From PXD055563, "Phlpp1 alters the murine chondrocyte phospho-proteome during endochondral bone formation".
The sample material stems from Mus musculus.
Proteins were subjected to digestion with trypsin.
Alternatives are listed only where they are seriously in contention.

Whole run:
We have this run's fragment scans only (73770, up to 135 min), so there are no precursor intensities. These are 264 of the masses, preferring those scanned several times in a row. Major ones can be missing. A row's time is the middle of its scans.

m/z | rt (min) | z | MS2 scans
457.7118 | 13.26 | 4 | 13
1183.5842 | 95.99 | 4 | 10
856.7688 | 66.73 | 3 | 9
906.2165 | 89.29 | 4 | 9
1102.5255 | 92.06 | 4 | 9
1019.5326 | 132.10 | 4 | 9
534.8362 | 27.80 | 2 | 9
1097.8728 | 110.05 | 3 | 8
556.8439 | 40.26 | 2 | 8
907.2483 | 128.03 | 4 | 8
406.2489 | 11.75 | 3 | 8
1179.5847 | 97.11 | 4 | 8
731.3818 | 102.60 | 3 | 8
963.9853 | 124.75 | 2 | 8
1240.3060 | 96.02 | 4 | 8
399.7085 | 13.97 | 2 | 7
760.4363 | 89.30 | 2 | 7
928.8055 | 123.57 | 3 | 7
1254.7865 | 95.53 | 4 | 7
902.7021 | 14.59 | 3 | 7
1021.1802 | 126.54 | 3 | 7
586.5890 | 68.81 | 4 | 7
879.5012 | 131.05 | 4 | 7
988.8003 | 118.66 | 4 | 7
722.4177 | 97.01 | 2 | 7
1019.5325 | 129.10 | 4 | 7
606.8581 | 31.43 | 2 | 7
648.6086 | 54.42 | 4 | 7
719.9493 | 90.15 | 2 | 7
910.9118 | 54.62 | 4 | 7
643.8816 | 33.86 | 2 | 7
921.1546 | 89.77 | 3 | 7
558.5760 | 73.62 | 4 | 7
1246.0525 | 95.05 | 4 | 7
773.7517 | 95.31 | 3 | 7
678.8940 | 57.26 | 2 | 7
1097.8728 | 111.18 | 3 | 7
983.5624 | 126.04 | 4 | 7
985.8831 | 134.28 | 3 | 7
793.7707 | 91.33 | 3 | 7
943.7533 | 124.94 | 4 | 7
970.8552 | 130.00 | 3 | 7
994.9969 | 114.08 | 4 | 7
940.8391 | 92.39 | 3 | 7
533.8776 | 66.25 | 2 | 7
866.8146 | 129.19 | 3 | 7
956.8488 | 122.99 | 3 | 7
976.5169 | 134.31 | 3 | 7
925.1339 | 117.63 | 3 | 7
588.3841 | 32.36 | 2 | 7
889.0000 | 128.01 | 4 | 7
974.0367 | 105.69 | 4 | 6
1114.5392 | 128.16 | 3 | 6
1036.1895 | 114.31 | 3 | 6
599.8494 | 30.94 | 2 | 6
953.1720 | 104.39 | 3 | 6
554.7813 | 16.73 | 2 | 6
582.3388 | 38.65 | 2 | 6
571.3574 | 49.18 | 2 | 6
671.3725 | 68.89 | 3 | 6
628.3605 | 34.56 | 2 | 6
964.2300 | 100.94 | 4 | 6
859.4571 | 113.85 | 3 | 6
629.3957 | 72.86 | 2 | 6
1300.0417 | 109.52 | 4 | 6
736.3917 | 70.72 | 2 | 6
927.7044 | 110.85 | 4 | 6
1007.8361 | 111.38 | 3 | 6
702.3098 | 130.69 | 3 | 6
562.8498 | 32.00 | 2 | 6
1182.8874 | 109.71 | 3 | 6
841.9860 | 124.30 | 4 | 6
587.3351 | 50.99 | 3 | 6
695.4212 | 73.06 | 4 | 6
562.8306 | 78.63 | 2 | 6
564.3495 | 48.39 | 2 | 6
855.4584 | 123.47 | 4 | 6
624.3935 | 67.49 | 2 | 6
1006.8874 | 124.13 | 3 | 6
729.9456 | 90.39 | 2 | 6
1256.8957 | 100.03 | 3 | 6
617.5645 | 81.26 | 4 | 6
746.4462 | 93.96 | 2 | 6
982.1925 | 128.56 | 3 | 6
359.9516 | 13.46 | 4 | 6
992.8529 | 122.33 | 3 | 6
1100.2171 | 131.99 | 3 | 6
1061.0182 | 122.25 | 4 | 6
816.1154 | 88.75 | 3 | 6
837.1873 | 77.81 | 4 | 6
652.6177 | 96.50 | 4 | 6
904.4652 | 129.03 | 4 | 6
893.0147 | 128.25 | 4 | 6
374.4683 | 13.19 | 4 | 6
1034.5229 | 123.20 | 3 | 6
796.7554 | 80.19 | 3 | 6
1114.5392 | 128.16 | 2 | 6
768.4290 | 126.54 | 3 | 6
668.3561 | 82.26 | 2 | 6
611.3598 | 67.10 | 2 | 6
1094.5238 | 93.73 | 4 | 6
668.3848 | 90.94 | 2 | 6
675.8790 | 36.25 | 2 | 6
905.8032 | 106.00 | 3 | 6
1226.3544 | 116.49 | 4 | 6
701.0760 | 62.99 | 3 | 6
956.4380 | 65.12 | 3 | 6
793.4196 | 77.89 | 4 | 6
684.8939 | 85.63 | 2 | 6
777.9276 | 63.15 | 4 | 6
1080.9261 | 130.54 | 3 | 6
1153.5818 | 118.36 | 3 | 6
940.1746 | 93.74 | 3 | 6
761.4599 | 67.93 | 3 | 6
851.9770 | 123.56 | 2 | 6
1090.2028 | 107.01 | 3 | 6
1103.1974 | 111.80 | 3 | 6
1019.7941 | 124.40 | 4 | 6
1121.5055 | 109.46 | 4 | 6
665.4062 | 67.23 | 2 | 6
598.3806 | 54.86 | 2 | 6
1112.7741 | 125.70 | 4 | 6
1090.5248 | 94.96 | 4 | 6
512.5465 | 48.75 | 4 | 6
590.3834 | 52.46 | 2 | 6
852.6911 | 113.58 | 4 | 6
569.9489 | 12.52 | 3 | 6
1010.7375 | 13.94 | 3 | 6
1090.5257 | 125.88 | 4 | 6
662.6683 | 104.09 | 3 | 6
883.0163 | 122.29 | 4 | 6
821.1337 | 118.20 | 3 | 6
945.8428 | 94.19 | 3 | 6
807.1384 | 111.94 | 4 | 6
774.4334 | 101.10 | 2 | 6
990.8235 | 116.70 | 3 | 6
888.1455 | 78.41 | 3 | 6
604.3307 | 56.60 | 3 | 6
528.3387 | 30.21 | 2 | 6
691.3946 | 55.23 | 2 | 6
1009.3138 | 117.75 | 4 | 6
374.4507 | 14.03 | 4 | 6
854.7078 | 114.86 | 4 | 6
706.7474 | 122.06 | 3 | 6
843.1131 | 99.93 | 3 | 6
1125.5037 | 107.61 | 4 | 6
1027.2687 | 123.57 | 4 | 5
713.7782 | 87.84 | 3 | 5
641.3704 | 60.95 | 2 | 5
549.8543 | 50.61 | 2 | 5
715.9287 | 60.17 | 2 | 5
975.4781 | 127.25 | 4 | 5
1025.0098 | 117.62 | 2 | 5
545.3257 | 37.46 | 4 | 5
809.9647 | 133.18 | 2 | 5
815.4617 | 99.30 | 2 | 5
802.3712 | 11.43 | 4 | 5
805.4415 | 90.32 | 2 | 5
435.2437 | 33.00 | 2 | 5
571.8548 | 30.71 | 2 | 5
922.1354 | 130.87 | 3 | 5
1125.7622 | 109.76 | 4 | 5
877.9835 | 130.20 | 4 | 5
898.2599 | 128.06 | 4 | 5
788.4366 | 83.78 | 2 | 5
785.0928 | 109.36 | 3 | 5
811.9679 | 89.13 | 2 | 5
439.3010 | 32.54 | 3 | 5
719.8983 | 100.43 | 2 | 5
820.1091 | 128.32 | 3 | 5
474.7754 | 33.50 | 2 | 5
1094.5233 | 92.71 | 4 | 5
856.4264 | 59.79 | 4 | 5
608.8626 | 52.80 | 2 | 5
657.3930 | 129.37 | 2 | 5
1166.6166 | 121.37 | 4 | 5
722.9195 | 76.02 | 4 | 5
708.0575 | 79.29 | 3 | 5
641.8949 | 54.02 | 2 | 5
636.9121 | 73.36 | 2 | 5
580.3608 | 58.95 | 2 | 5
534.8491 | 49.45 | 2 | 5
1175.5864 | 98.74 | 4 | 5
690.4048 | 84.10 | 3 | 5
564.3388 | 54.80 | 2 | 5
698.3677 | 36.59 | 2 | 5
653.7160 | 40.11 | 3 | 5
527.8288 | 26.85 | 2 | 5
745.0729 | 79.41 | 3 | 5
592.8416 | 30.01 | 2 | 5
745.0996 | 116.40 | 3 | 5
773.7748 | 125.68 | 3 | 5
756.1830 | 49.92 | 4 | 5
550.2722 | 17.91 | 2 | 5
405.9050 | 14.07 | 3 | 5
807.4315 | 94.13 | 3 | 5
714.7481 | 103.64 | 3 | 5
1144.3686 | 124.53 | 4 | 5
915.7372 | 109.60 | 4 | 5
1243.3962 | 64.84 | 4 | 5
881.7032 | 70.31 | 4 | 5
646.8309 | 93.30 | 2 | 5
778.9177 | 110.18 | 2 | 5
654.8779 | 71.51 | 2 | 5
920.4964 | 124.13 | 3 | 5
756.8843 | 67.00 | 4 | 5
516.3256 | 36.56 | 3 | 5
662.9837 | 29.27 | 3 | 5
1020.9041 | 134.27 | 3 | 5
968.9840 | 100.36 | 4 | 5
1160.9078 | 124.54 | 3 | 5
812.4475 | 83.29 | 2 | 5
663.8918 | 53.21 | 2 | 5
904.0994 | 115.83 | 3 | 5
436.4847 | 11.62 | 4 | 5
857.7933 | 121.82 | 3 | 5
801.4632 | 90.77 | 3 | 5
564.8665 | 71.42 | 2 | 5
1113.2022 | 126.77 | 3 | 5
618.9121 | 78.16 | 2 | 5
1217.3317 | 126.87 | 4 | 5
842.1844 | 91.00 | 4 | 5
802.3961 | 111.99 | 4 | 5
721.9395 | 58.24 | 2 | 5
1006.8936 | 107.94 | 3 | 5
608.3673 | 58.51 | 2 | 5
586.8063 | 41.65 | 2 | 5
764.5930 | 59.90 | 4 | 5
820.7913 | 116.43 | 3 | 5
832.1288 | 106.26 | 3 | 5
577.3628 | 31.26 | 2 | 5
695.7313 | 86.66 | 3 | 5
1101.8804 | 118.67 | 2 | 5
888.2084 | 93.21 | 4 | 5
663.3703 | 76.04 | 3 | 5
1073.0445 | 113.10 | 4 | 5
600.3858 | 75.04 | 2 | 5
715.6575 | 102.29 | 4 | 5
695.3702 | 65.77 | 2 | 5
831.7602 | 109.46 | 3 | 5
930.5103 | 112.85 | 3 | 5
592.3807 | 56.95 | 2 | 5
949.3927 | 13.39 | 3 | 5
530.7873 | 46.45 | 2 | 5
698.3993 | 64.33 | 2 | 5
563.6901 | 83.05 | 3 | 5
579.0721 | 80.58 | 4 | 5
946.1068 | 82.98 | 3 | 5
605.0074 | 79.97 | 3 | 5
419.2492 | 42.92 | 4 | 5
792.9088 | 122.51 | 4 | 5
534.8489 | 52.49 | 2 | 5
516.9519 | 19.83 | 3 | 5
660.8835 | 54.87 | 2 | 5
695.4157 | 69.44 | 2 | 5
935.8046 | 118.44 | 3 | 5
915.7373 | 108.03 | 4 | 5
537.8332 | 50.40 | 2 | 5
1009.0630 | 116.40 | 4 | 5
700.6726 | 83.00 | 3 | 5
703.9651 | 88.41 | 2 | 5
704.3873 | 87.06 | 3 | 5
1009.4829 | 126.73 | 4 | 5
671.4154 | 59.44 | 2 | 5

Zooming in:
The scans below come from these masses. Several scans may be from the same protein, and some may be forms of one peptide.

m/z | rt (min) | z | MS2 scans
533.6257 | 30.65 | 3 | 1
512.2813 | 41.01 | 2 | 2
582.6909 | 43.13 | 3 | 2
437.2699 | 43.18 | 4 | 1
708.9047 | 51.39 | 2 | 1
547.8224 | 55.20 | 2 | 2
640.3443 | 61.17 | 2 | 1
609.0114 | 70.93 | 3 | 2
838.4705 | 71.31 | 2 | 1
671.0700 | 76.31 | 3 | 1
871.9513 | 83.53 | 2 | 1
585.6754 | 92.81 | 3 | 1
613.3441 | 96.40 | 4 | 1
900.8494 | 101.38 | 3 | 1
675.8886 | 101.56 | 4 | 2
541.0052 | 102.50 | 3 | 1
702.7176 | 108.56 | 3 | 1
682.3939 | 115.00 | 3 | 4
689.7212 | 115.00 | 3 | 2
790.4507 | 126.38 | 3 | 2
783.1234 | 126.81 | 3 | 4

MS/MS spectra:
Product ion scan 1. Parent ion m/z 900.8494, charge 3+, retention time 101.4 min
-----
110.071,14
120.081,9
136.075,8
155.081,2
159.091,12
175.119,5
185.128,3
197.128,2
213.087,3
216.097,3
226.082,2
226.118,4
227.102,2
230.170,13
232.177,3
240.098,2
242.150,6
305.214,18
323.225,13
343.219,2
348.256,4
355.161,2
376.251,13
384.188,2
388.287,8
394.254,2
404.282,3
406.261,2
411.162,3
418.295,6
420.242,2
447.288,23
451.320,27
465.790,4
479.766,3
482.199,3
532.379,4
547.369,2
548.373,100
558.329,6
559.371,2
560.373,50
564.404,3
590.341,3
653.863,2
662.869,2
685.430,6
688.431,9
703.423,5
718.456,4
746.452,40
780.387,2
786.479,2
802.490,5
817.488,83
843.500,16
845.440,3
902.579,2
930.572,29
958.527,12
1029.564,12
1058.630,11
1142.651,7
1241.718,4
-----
Peptide candidates:
1) [TMTpro]-AALWALQGGTSVVIAN[Deamidated]GTHPK[TMTpro], 0.99
Peak labels: Imm-H = 110.071, Imm-W = 159.091, internal AL = 185.128, internal GGT = 216.097, internal LQ = 242.150, whole tag = 305.214, y3++ = 343.219, a1 = 348.256, b1 = 376.251, internal N[Deamidated]GTH = 411.162, b2 = 447.288, y1 = 451.320, y6++ = 479.766, a3 = 532.379, y2 = 548.373, b3 = 560.373, y3 = 685.430, a4 = 718.456, b4 = 746.452, y4 = 786.479, b5 = 817.488, y5 = 843.500, a6 = 902.579, b6 = 930.572, y6 = 958.527, y7 = 1029.564, b7 = 1058.630, y8 = 1142.651, y9 = 1241.718

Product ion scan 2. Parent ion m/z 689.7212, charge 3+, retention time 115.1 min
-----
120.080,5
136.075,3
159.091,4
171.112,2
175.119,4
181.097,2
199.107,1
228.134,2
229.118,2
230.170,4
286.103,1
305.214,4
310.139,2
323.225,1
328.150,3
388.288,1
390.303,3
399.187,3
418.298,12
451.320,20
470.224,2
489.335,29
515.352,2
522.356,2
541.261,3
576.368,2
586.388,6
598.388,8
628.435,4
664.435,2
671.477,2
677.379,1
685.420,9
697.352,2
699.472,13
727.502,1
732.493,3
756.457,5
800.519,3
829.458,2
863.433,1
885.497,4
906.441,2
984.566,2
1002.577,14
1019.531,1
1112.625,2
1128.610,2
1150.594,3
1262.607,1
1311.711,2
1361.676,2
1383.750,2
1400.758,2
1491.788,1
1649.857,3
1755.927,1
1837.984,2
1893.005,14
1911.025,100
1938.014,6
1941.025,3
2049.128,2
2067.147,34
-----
Peptide candidates:
1) [TMTpro]-LASIVEQVSVLQNQGR with a sodium ion in place of a proton (+21.982 Da) (unlocalised), 0.40
Peak labels: y1 = 175.119, whole tag = 305.214, a1 = 390.303, b1 = 418.298, b2 = 489.335, b3 = 576.368, y10 = 1128.610, y11-NH3 = 1262.607, y12-NH3 = 1361.676, y13 = 1491.788, y15 = 1649.857, p = 2067.147

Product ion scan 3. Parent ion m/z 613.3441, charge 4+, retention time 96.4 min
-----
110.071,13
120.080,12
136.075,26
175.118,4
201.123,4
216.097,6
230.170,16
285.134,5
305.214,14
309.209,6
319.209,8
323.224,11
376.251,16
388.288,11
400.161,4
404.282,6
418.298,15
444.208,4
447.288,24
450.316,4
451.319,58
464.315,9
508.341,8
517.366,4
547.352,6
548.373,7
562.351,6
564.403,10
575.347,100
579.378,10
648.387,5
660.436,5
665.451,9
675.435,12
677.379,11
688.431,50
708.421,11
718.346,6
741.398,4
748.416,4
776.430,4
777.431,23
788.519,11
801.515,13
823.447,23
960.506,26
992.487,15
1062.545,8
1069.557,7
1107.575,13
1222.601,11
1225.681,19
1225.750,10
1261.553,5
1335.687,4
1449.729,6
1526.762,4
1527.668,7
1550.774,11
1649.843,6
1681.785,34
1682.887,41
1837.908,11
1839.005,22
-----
Peptide candidates:
1) [TMTpro]-AAQILVTNLDFHDEQK[TMTpro], 0.99
Peak labels: Imm-H = 110.071, Imm-F = 120.080, internal VT = 201.123, internal TN = 216.097, internal FH = 285.134, whole tag = 305.214, b1 = 376.251, internal DFH = 400.161, internal TNLD = 444.208, b2 = 447.288, y1 = 451.319, a3 = 547.352, y2-NH3 = 562.351, b3 = 575.347, y2 = 579.378, a4 = 660.436, b4 = 688.431, y3 = 708.421, b5 = 801.515, y4 = 823.447, y5 = 960.506, y6 = 1107.575, y7 = 1222.601, p++ = 1225.681, y8 = 1335.687, y9 = 1449.729, y10 = 1550.774, y11 = 1649.843

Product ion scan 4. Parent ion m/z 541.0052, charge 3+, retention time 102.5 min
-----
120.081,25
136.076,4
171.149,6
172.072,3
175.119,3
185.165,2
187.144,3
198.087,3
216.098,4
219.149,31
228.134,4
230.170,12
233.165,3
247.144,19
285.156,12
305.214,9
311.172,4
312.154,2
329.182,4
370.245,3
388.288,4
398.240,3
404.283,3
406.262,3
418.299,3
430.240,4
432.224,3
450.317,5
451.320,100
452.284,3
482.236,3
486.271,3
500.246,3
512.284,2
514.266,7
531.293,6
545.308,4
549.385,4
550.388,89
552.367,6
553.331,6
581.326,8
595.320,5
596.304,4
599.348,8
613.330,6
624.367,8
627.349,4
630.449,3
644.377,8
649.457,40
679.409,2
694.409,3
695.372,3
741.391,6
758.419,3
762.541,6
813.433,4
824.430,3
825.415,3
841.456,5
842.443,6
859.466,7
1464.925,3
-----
Peptide candidates:
1) VFIGNLNTLVVK[TMTpro], 0.99
Peak labels: Imm-F = 120.081, internal GN = 172.072, internal NT-H2O = 198.087, internal NT = 216.098, a2 = 219.149, internal NL = 228.134, b2 = 247.144, internal IGN = 285.156, whole tag = 305.214, internal LNT-H2O = 311.172, internal LNT = 329.182, internal IGNL = 398.240, internal FIGN = 432.224, y1 = 451.320, b5-NH3 = 514.266, b5 = 531.293, y2 = 550.388, b6-NH3 = 627.349, b6 = 644.377, y3 = 649.457, b7-NH3 = 741.391, b7 = 758.419, y4 = 762.541, b8-H2O = 841.456, b8-NH3 = 842.443, b8 = 859.466

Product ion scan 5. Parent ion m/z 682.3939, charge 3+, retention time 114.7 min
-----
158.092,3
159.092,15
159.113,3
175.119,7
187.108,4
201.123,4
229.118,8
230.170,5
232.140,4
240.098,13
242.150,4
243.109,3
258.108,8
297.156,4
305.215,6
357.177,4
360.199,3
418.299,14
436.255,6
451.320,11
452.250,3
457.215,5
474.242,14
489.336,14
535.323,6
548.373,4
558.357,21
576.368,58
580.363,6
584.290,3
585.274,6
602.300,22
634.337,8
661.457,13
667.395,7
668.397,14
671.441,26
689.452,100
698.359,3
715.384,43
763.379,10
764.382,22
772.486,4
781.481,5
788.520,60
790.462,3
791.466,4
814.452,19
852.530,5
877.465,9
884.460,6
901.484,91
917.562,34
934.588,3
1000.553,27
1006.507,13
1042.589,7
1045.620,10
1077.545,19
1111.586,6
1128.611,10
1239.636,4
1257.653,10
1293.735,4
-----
Peptide candidates:
1) [TMTpro]-LASIVEQVSVLQNQGR, 0.99
Peak labels: y1-NH3 = 158.092, internal VS-CO = 159.113, y1 = 175.119, internal VS = 187.108, internal SI = 201.123, internal VE = 229.118, y2 = 232.140, internal EQ-H2O = 240.098, internal LQ = 242.150, internal QN = 243.109, internal EQ = 258.108, whole tag = 305.215, internal VEQ = 357.177, y3 = 360.199, b1 = 418.299, y4-NH3 = 457.215, y4 = 474.242, b2 = 489.336, a3 = 548.373, b3-H2O = 558.357, b3 = 576.368, y5-NH3 = 585.274, y5 = 602.300, a4 = 661.457, b4-H2O = 671.441, b4 = 689.452, y6-NH3 = 698.359, y6 = 715.384, b5 = 788.520, y7 = 814.452, y8-NH3 = 884.460, y8 = 901.484, b6 = 917.562, y9 = 1000.553, b7 = 1045.620, y10-NH3 = 1111.586, y10 = 1128.611, y11-H2O = 1239.636, y11 = 1257.653

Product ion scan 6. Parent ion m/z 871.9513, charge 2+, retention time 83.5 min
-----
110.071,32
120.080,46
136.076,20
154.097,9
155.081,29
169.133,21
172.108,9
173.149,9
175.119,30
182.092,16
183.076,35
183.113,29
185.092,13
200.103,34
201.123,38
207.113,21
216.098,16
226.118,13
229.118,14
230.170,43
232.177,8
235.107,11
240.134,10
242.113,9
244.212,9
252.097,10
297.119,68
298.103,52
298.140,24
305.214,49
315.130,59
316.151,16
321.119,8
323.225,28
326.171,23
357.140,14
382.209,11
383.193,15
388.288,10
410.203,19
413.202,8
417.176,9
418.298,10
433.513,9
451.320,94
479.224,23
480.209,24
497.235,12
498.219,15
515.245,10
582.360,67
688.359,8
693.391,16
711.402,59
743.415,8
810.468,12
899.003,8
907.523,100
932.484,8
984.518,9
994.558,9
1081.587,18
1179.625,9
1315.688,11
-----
Peptide candidates:
1) QADLSFSSPVEMK[TMTpro], 0.99
Peak labels: Imm-F = 120.080, a2 = 172.108, b2-H2O = 182.092, b2-NH3 = 183.076, internal LS-H2O = 183.113, internal SP = 185.092, b2 = 200.103, internal LS = 201.123, internal SF-CO = 207.113, internal DL = 229.118, internal SF = 235.107, b3-H2O = 297.119, b3-NH3 = 298.103, internal DLS-H2O = 298.140, whole tag = 305.214, b3 = 315.130, internal DLS = 316.151, internal PVE = 326.171, b4-H2O = 410.203, internal SPVE = 413.202, y1 = 451.320, b5-H2O = 497.235, b5-NH3 = 498.219, b5 = 515.245, y2 = 582.360, y3-H2O = 693.391, y3 = 711.402, y4 = 810.468, y5 = 907.523, y6 = 994.558, y7 = 1081.587, y9 = 1315.688

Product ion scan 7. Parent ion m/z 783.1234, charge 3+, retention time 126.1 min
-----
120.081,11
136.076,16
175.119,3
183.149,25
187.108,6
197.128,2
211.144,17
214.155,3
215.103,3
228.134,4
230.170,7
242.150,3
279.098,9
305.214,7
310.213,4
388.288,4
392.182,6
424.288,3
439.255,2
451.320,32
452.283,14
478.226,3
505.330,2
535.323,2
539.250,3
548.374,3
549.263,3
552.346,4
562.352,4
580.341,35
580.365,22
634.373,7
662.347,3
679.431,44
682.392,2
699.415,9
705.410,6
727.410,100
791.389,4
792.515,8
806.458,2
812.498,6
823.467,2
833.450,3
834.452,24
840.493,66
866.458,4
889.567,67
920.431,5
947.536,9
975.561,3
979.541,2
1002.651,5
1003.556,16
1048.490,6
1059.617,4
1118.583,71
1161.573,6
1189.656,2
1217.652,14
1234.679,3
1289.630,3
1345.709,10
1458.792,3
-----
Peptide candidates:
1) [TMTpro]-FQFLYDVQLPIVEK[TMTpro], 0.99
Peak labels: Imm-F = 120.081, Imm-Y = 136.076, internal LP-CO = 183.149, internal DV-CO = 187.108, internal LP = 211.144, internal QL-CO = 214.155, internal DV = 215.103, internal VQ = 228.134, internal QL = 242.150, internal YD = 279.098, whole tag = 305.214, internal PIV = 310.213, internal LYD = 392.182, a1 = 424.288, internal PIVE = 439.255, y1 = 451.320, b1 = 452.283, internal FLYD = 539.250, a2 = 552.346, y2-H2O = 562.352, b2 = 580.341, y2 = 580.365, y3 = 679.431, a3 = 699.415, b3 = 727.410, y4 = 792.515, a4 = 812.498, b4-NH3 = 823.467, b4 = 840.493, y5 = 889.567, a5 = 975.561, y6 = 1002.651, b5 = 1003.556, b6 = 1118.583, a7 = 1189.656, b7 = 1217.652, b8 = 1345.709, b9 = 1458.792
Apparently also in the isolation window: [TMTpro]-SLEAEILQLQEELASSER (3+), giving y1 = 175.119, y4 = 478.226, b2 = 505.330, y5 = 549.263, b3 = 634.373, y6 = 662.347, b4 = 705.410, y7 = 791.389, b5 = 834.452, y8 = 920.431, b6 = 947.536, y9 = 1048.490, y10 = 1161.573, y11 = 1289.630

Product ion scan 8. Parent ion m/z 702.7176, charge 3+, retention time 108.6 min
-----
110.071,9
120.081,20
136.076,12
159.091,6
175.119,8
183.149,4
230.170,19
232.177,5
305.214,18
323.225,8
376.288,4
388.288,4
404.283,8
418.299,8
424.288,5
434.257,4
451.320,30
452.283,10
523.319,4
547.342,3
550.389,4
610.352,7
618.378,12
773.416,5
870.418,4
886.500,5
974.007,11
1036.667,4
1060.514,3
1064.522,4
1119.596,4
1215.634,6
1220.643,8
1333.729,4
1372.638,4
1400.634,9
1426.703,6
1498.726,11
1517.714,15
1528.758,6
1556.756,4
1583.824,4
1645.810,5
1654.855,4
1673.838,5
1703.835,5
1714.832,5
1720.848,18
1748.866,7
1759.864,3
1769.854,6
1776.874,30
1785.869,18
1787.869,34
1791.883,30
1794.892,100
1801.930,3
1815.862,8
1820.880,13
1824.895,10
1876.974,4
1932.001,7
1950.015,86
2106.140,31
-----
Peptide candidates:
1) [TMTpro]-FASYLTFSPSEVK[TMTpro] plus a sodium ion in place of a proton (+21.982 Da), site not determined, 0.90
Peak labels: Imm-F = 120.081, Imm-Y = 136.076, whole tag = 305.214, a1 = 424.288, y1 = 451.320, b1 = 452.283, b2 = 523.319, y2 = 550.389, b3 = 610.352, b4 = 773.416, b5 = 886.500, y7 = 1119.596, y8 = 1220.643, y9 = 1333.729, a11 = 1528.758, b11 = 1556.756, y11 = 1583.824, y12 = 1654.855, p = 2106.140

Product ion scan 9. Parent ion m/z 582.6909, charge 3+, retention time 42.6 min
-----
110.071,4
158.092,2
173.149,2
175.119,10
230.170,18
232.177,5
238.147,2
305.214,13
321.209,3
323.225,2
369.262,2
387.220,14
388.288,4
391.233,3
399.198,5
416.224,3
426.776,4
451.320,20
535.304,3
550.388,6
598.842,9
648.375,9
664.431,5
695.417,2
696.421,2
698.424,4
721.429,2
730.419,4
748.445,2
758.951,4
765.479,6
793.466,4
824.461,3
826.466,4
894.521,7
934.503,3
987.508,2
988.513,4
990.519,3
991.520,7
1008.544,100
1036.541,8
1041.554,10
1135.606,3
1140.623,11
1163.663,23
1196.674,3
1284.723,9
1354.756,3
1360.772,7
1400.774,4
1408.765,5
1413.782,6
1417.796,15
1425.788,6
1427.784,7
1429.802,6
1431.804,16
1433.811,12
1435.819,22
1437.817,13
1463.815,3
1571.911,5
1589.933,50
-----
Peptide candidates:
1) [TMTpro]-K[TMTpro]DETNVK[TMTpro], 0.90
Peak labels: whole tag = 305.214, b1++ = 369.262, b2++ = 426.776, y1 = 451.320, y2 = 550.388, b5++ = 598.842, b6++ = 648.375, y3 = 664.431, y4-NH3 = 748.445, y4 = 765.479, y5 = 894.521, b5 = 1196.674

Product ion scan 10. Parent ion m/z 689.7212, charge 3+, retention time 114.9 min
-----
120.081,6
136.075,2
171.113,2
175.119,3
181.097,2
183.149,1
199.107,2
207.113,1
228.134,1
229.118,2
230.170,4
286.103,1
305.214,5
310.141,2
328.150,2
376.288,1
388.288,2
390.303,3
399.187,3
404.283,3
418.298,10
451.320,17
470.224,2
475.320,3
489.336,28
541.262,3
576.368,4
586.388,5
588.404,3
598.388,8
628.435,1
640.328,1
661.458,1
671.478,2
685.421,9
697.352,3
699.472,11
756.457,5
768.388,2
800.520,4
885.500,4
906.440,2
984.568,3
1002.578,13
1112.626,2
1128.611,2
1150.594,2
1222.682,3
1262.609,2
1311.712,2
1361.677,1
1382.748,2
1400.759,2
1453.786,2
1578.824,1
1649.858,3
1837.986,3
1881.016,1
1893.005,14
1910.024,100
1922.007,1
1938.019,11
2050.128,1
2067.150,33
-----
Peptide candidates:
1) [TMTpro]-LASIVEQVSVLQNQGR + a sodium ion in place of a proton (+21.982 Da) (site open), 0.40
Peak labels: y1 = 175.119, whole tag = 305.214, a1 = 390.303, b1 = 418.298, b2 = 489.336, b3 = 576.368, y11++ = 640.328, y10 = 1128.611, y11-NH3 = 1262.609, y12-NH3 = 1361.677, y14 = 1578.824, y15 = 1649.858, p = 2067.150

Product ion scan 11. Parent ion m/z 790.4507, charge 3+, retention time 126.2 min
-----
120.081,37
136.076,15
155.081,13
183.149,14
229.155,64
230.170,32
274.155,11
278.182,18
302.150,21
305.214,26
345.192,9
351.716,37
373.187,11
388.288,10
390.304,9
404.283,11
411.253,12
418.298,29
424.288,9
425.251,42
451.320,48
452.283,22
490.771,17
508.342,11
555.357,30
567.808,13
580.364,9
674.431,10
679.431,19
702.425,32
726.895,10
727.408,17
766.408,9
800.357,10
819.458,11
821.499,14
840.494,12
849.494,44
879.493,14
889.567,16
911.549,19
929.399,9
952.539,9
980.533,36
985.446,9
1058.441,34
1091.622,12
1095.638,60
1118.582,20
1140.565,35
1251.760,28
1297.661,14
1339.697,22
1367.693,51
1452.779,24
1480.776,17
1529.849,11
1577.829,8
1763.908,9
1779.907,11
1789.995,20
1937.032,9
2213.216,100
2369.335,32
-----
Relative to scan 7, this peptide measures about 21.98 Da heavier. The peaks in common include that scan's b1, b3, b4, y1, y2, y3 and y5. Moved by the same mass: that scan's b6 to 1140.565, b8 to 1367.693, b9 to 1480.776.
Peptide candidates:
1) [TMTpro]-FQFLYDVQLPIVEK[TMTpro] with a sodium ion in place of a proton (+21.982 Da); the site is not settled, 0.90
Peak labels: Imm-F = 120.081, Imm-Y = 136.076, whole tag = 305.214, a1 = 424.288, y1 = 451.320, b1 = 452.283, y2 = 580.364, y3 = 679.431, b3 = 727.408, b4 = 840.494, y5 = 889.567, b6 = 1140.565, a8 = 1339.697, b8 = 1367.693, a9 = 1452.779, b9 = 1480.776, y10 = 1529.849, b10 = 1577.829, b12 = 1789.995, p = 2369.335

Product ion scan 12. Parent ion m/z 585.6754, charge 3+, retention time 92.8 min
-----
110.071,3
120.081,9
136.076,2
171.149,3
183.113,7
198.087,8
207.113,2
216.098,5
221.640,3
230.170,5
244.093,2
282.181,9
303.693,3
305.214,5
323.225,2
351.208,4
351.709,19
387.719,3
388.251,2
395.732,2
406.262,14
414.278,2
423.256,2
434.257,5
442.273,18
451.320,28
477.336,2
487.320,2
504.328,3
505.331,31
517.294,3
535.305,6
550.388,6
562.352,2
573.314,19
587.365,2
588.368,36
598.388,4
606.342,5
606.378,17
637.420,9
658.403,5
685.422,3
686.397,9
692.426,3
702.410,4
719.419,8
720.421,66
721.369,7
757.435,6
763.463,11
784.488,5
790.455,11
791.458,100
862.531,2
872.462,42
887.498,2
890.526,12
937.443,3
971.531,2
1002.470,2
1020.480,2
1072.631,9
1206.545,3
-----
Peptide candidates:
1) [TMTpro]-HMLADVFSVK[TMTpro], 0.99
Peak labels: Imm-H = 110.071, Imm-F = 120.081, b1++ = 221.640, whole tag = 305.214, a1 = 414.278, b1 = 442.273, y1 = 451.320, y2 = 550.388, b2 = 573.314, y3 = 637.420, a3 = 658.403, b3 = 686.397, b4 = 757.435, y4 = 784.488, b5 = 872.462, b6 = 971.531

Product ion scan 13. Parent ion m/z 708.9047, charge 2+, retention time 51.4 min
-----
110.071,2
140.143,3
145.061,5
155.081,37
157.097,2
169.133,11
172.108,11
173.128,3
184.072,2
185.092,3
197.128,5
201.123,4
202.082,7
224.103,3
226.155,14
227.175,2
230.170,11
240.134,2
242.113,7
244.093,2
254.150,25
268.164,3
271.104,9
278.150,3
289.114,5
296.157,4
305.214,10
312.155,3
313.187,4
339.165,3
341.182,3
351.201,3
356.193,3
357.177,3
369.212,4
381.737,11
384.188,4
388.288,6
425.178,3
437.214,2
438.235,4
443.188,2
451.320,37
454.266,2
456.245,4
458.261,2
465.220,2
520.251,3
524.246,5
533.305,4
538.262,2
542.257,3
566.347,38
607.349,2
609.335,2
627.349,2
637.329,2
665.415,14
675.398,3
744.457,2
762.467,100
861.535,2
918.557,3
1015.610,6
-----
Peptide candidates:
1) LSGGSPGVPVDK[TMTpro], 0.99
Peak labels: internal SG = 145.061, internal PG = 155.081, internal GV = 157.097, internal VP-CO = 169.133, a2 = 173.128, internal SGG-H2O = 184.072, internal SP = 185.092, internal VP = 197.128, b2 = 201.123, internal SGG = 202.082, internal GSP-H2O = 224.103, b3-H2O = 240.134, internal GSP = 242.113, internal PGV = 254.150, internal SGGS = 289.114, whole tag = 305.214, internal PVD = 312.155, internal SPGV = 341.182, internal PGVP = 351.201, b5-H2O = 384.188, y1 = 451.320, b7-H2O = 538.262, y2 = 566.347, b8-H2O = 637.329, y3 = 665.415, y4-H2O = 744.457, y4 = 762.467, y5 = 861.535, y6 = 918.557, y7 = 1015.610

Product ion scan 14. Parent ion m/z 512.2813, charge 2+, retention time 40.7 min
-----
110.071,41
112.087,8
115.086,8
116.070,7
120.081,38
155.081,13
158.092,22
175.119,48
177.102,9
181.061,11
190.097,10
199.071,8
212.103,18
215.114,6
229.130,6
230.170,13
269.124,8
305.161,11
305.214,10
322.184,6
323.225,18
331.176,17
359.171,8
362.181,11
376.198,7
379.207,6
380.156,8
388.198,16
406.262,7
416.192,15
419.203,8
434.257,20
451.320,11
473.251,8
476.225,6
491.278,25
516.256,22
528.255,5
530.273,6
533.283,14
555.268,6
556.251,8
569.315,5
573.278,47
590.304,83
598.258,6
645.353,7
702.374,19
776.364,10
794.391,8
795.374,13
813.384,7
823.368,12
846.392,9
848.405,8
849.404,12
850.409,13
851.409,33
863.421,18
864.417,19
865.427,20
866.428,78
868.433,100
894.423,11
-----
Peptide candidates:
1) [TMTpro]-EGPGGFR, 0.99
Peak labels: Imm-R-NH3 = 112.087, Imm-F = 120.081, y1-NH3 = 158.092, y1 = 175.119, internal GPG = 212.103, internal GPGG = 269.124, y2-NH3 = 305.161, whole tag = 305.214, y2 = 322.184, internal PGGF = 359.171, y3-NH3 = 362.181, y3 = 379.207, a1 = 406.262, y4-NH3 = 419.203, b1 = 434.257, b2 = 491.278, y5-NH3 = 516.256, y5 = 533.283, y6-NH3 = 573.278, y6 = 590.304, b4 = 645.353, b5 = 702.374

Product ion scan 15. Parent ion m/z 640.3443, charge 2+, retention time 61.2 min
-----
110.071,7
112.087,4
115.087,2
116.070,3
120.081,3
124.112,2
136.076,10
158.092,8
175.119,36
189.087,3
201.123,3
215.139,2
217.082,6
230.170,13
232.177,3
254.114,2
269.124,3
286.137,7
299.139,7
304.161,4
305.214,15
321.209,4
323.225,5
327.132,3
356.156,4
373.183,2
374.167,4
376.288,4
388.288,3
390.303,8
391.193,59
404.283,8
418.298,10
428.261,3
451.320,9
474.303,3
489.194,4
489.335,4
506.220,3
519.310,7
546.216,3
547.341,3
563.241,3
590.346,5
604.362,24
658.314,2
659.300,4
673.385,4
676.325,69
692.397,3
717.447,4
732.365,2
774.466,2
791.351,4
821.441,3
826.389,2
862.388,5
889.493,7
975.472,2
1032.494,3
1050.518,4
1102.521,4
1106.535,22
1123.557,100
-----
Peptide candidates:
1) [TMTpro]-LADLGDSER, 0.99
Peak labels: Imm-R-NH3 = 112.087, y1-NH3 = 158.092, y1 = 175.119, internal SE-CO = 189.087, internal SE = 217.082, y2 = 304.161, whole tag = 305.214, y3-H2O = 373.183, y3-NH3 = 374.167, a1 = 390.303, y3 = 391.193, b1 = 418.298, y4-NH3 = 489.194, b2 = 489.335, y4 = 506.220, y5-NH3 = 546.216, y5 = 563.241, b3 = 604.362, y6-H2O = 658.314, y6-NH3 = 659.300, y6 = 676.325, b4 = 717.447, b5 = 774.466, y7 = 791.351, y8 = 862.388, b6 = 889.493

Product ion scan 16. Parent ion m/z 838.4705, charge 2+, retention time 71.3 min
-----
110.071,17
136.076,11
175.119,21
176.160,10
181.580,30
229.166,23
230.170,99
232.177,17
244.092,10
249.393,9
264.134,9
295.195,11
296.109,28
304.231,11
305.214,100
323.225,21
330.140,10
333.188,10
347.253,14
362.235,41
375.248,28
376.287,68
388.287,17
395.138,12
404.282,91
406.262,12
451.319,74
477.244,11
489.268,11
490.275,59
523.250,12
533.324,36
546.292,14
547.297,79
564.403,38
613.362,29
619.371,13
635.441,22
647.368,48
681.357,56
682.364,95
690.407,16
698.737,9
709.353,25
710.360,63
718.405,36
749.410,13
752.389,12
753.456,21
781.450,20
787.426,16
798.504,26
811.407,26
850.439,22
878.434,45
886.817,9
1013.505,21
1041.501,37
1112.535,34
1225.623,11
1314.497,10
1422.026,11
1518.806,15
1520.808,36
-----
Peptide candidates:
1) [TMTpro]-VENAC[Carbamidomethyl]YALK[TMTpro], 0.99
Peak labels: Imm-Y = 136.076, whole tag = 305.214, a1 = 376.287, internal AC[Carbamidomethyl]Y = 395.138, b1 = 404.282, y1 = 451.319, b2 = 533.324, y2 = 564.403, a3 = 619.371, y3 = 635.441, b3 = 647.368, a4 = 690.407, b4 = 718.405, y4 = 798.504, a5 = 850.439, b5 = 878.434, a6 = 1013.505, b6 = 1041.501, b7 = 1112.535, b8 = 1225.623

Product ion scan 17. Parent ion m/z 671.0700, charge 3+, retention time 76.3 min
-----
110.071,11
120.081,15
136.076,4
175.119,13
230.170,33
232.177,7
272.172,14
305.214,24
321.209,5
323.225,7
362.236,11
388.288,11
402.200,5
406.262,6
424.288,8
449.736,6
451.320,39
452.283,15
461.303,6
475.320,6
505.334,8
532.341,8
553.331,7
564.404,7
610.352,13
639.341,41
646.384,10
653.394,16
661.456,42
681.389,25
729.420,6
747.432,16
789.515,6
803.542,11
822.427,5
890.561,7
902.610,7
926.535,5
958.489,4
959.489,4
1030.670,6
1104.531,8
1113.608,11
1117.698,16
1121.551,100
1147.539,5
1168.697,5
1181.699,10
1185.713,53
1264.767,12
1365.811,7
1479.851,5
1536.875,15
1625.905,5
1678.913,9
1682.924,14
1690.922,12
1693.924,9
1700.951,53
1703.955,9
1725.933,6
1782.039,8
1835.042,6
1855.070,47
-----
Peptide candidates:
1) [TMTpro]-GIGNTFSQVVK[TMTpro]PR, 0.99
Peak labels: Imm-F = 120.081, y1 = 175.119, y2 = 272.172, whole tag = 305.214, b1 = 362.236, b2 = 475.320, b3 = 532.341, b4 = 646.384, b5-H2O = 729.420, b5 = 747.432, y4 = 803.542, y5 = 902.610, y6 = 1030.670, y7 = 1117.698, y8 = 1264.767, y9 = 1365.811, y10 = 1479.851, y11 = 1536.875
Apparently also in the isolation window: [TMTpro]-FTGAPLK[TMTpro] (2+), giving y1 = 451.320, b2 = 553.331, y2 = 564.404, b3 = 610.352, y3 = 661.456, b4 = 681.389, y5 = 789.515, y6 = 890.561

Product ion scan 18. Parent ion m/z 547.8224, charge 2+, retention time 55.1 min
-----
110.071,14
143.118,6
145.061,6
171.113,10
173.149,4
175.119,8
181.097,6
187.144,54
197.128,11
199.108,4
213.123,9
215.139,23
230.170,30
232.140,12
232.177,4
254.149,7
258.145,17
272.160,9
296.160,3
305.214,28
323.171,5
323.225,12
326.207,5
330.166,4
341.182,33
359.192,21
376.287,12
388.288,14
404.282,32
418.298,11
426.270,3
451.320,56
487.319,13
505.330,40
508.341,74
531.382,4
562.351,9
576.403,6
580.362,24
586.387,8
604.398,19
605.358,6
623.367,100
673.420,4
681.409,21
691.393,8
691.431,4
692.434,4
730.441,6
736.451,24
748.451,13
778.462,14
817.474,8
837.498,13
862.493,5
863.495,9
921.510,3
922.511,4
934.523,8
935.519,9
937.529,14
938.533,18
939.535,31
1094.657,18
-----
Peptide candidates:
1) SGITLDGK[TMTpro], 0.99
Peak labels: b2 = 145.061, internal GIT-H2O = 254.149, b3 = 258.145, internal GIT = 272.160, whole tag = 305.214, internal TLD = 330.166, b4-H2O = 341.182, b4 = 359.192, y1 = 451.320, y2 = 508.341, y3-H2O = 605.358, y3 = 623.367, y4 = 736.451, y5 = 837.498

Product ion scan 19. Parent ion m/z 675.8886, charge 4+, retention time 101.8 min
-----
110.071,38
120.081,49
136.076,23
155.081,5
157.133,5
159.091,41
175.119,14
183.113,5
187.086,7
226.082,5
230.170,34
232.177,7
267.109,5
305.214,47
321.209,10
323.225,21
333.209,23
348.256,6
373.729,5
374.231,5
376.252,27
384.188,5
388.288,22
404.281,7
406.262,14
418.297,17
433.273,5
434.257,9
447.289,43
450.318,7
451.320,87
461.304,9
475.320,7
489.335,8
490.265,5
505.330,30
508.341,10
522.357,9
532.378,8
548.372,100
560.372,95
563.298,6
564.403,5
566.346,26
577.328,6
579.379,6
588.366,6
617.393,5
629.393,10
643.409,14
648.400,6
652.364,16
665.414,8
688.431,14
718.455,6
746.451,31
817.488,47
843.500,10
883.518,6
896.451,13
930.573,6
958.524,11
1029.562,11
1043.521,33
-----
The same neutral mass as scan 1, in a different charge state and at about the same time. Shared peaks include scan 1's b4, b5, b6, y1, y2, y5, y6 and y7.
Peptide candidates:
1) [TMTpro]-AALWALQGGTSVVIAN[Deamidated]GTHPK[TMTpro], 0.98
Peak labels: Imm-H = 110.071, Imm-W = 159.091, whole tag = 305.214, a1 = 348.256, b1 = 376.252, b2 = 447.289, y1 = 451.320, a3 = 532.378, y2 = 548.372, b3 = 560.372, y17+++ = 652.364, a4 = 718.455, b4 = 746.451, b5 = 817.488, y5 = 843.500, b6 = 930.573, y6 = 958.524, y7 = 1029.562

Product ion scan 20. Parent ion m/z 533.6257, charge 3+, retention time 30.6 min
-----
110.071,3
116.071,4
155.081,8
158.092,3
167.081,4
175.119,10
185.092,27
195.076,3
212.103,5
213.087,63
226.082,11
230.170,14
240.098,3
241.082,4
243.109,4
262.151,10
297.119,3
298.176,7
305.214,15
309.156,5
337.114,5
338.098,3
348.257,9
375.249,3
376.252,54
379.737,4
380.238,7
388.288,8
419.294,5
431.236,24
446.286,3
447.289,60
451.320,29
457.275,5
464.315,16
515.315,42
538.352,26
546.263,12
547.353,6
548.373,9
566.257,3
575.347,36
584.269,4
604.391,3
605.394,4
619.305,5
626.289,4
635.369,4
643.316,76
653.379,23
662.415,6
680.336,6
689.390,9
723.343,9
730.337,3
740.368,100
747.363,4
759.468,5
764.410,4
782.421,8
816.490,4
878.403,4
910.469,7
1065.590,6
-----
Peptide candidates:
1) [TMTpro]-AAQNQEDSK[TMTpro], 0.99
Peak labels: whole tag = 305.214, a1 = 348.257, b1 = 376.252, a2 = 419.294, b2 = 447.289, y1 = 451.320, y2 = 538.352, a3 = 547.353, b3 = 575.347, y3-H2O = 635.369, y3 = 653.379, b4 = 689.390, y4-H2O = 764.410, y4 = 782.421

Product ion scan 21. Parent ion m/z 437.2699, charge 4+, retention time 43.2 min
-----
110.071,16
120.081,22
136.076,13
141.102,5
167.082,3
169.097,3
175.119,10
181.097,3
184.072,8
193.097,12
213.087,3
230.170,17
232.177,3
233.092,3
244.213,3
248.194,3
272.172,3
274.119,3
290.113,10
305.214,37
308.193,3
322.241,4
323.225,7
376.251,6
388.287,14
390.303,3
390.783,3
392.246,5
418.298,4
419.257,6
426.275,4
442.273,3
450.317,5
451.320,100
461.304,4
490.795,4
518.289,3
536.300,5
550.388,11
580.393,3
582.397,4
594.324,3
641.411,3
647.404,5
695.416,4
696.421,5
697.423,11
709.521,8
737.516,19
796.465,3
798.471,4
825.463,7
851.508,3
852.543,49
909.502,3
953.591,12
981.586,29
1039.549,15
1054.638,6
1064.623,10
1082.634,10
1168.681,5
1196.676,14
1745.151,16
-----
The same neutral mass as scan 9, in a different charge state. The peaks in common include scan 9's b5, y1 and y2.
Peptide candidates:
1) [TMTpro]-K[TMTpro]DETNVK[TMTpro], 0.99
Peak labels: whole tag = 305.214, y1 = 451.320, y2 = 550.388, y3-NH3 = 647.404, a1 = 709.521, b1 = 737.516, b2 = 852.543, a3 = 953.591, b3 = 981.586, a4 = 1054.638, b4-H2O = 1064.623, b4 = 1082.634, a5 = 1168.681, b5 = 1196.676

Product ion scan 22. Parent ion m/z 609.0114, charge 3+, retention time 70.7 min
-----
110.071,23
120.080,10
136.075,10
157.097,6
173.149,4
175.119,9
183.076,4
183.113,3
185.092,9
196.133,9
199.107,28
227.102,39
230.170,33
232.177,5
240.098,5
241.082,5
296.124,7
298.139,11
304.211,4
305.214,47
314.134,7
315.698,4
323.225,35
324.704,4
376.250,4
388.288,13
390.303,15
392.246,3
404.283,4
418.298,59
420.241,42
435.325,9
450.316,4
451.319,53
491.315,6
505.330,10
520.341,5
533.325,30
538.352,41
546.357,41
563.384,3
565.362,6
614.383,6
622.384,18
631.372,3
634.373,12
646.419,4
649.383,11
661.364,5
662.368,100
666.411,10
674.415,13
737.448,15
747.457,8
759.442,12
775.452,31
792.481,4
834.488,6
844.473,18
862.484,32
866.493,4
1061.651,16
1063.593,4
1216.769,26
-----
Peptide candidates:
1) [TMTpro]-DIELSPEAQSK[TMTpro], 0.99
Peak labels: internal SP-CO = 157.097, internal SP = 185.092, internal PE-CO = 199.107, internal PE = 227.102, internal SPE-H2O = 296.124, internal PEA = 298.139, whole tag = 305.214, internal SPE = 314.134, y3-H2O++ = 324.704, a1 = 392.246, b1 = 420.241, y1 = 451.319, a2 = 505.330, y2-H2O = 520.341, b2 = 533.325, y2 = 538.352, a3 = 634.373, y3-NH3 = 649.383, b3 = 662.368, y3 = 666.411, y4 = 737.448, a4 = 747.457, b4 = 775.452, a5 = 834.488, b5-H2O = 844.473, b5 = 862.484, y5 = 866.493

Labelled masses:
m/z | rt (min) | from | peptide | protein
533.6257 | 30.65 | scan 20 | [TMTpro]-AAQNQEDSK[TMTpro] | Gpkow
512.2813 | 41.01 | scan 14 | [TMTpro]-EGPGGFR | Tsnax (or a close relative)
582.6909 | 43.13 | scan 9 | [TMTpro]-K[TMTpro]DETNVK[TMTpro] | Hnrnpc
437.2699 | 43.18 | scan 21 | [TMTpro]-K[TMTpro]DETNVK[TMTpro] | Hnrnpc
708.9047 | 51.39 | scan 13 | LSGGSPGVPVDK[TMTpro] | Mthfd1l
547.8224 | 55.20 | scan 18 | SGITLDGK[TMTpro] | Mthfd1l
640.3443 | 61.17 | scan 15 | [TMTpro]-LADLGDSER | Gpkow
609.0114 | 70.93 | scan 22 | [TMTpro]-DIELSPEAQSK[TMTpro] | Mthfd1l
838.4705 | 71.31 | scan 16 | [TMTpro]-VENAC[Carbamidomethyl]YALK[TMTpro] | Tsnax
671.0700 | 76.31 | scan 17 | [TMTpro]-GIGNTFSQVVK[TMTpro]PR | Gpkow
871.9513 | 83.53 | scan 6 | QADLSFSSPVEMK[TMTpro] | Hnrnpc
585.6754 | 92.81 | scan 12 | [TMTpro]-HMLADVFSVK[TMTpro] | Tsnax
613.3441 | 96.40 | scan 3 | [TMTpro]-AAQILVTNLDFHDEQK[TMTpro] | Aldh18a1
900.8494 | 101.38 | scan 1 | [TMTpro]-AALWALQGGTSVVIAN[Deamidated]GTHPK[TMTpro] | Aldh18a1
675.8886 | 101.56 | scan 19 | [TMTpro]-AALWALQGGTSVVIAN[Deamidated]GTHPK[TMTpro] | Aldh18a1
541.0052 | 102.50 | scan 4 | VFIGNLNTLVVK[TMTpro] | Hnrnpc
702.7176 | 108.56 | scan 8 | [TMTpro]-FASYLTFSPSEVK[TMTpro] + a sodium ion in place of a proton (+21.982 Da) (site open) | Aldh18a1
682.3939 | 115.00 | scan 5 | [TMTpro]-LASIVEQVSVLQNQGR | Aldh18a1
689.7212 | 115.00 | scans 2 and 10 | [TMTpro]-LASIVEQVSVLQNQGR + a sodium ion in place of a proton (+21.982 Da) (site open) (only a guess) | Aldh18a1, if the peptide is right
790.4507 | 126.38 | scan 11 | [TMTpro]-FQFLYDVQLPIVEK[TMTpro] and a sodium ion in place of a proton (+21.982 Da), position not fixed by the fragments | Mthfd1l
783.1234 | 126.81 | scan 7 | [TMTpro]-FQFLYDVQLPIVEK[TMTpro] | Mthfd1l

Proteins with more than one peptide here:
- Scans 1, 3, 5, 8 and 19: 4 peptides of Delta-1-pyrroline-5-carboxylate synthase (Aldh18a1, Q9Z110). These scans cover residues 95-110, 184-199, 314-334 and 650-662 of its 795 residues. Scans 2 and 10 may belong here too.
- Scans 4, 6, 9 and 21: 3 peptides of Heterogeneous nuclear ribonucleoproteins C1/C2 (Hnrnpc, Q9Z204). These scans cover residues 18-29, 225-237 and 252-258 of its 313 residues.
- Scans 7, 11, 13, 18 and 22: 4 peptides of Monofunctional C1-tetrahydrofolate synthase, mitochondrial (Mthfd1l, Q3V3R1). These scans cover residues 213-220, 299-310, 854-867 and 880-890 of its 977 residues.
- Scans 12, 14 and 16: 3 peptides of Translin-associated protein X (Tsnax, Q9QZE7). These scans cover residues 5-11, 253-261 and 270-279 of its 290 residues. 1 of the peptides could also come from a close relative.
- Scans 15, 17 and 20: 3 peptides of G-patch domain and KOW motifs-containing protein (Gpkow, Q56A08). These scans cover residues 30-38, 182-194 and 327-335 of its 488 residues.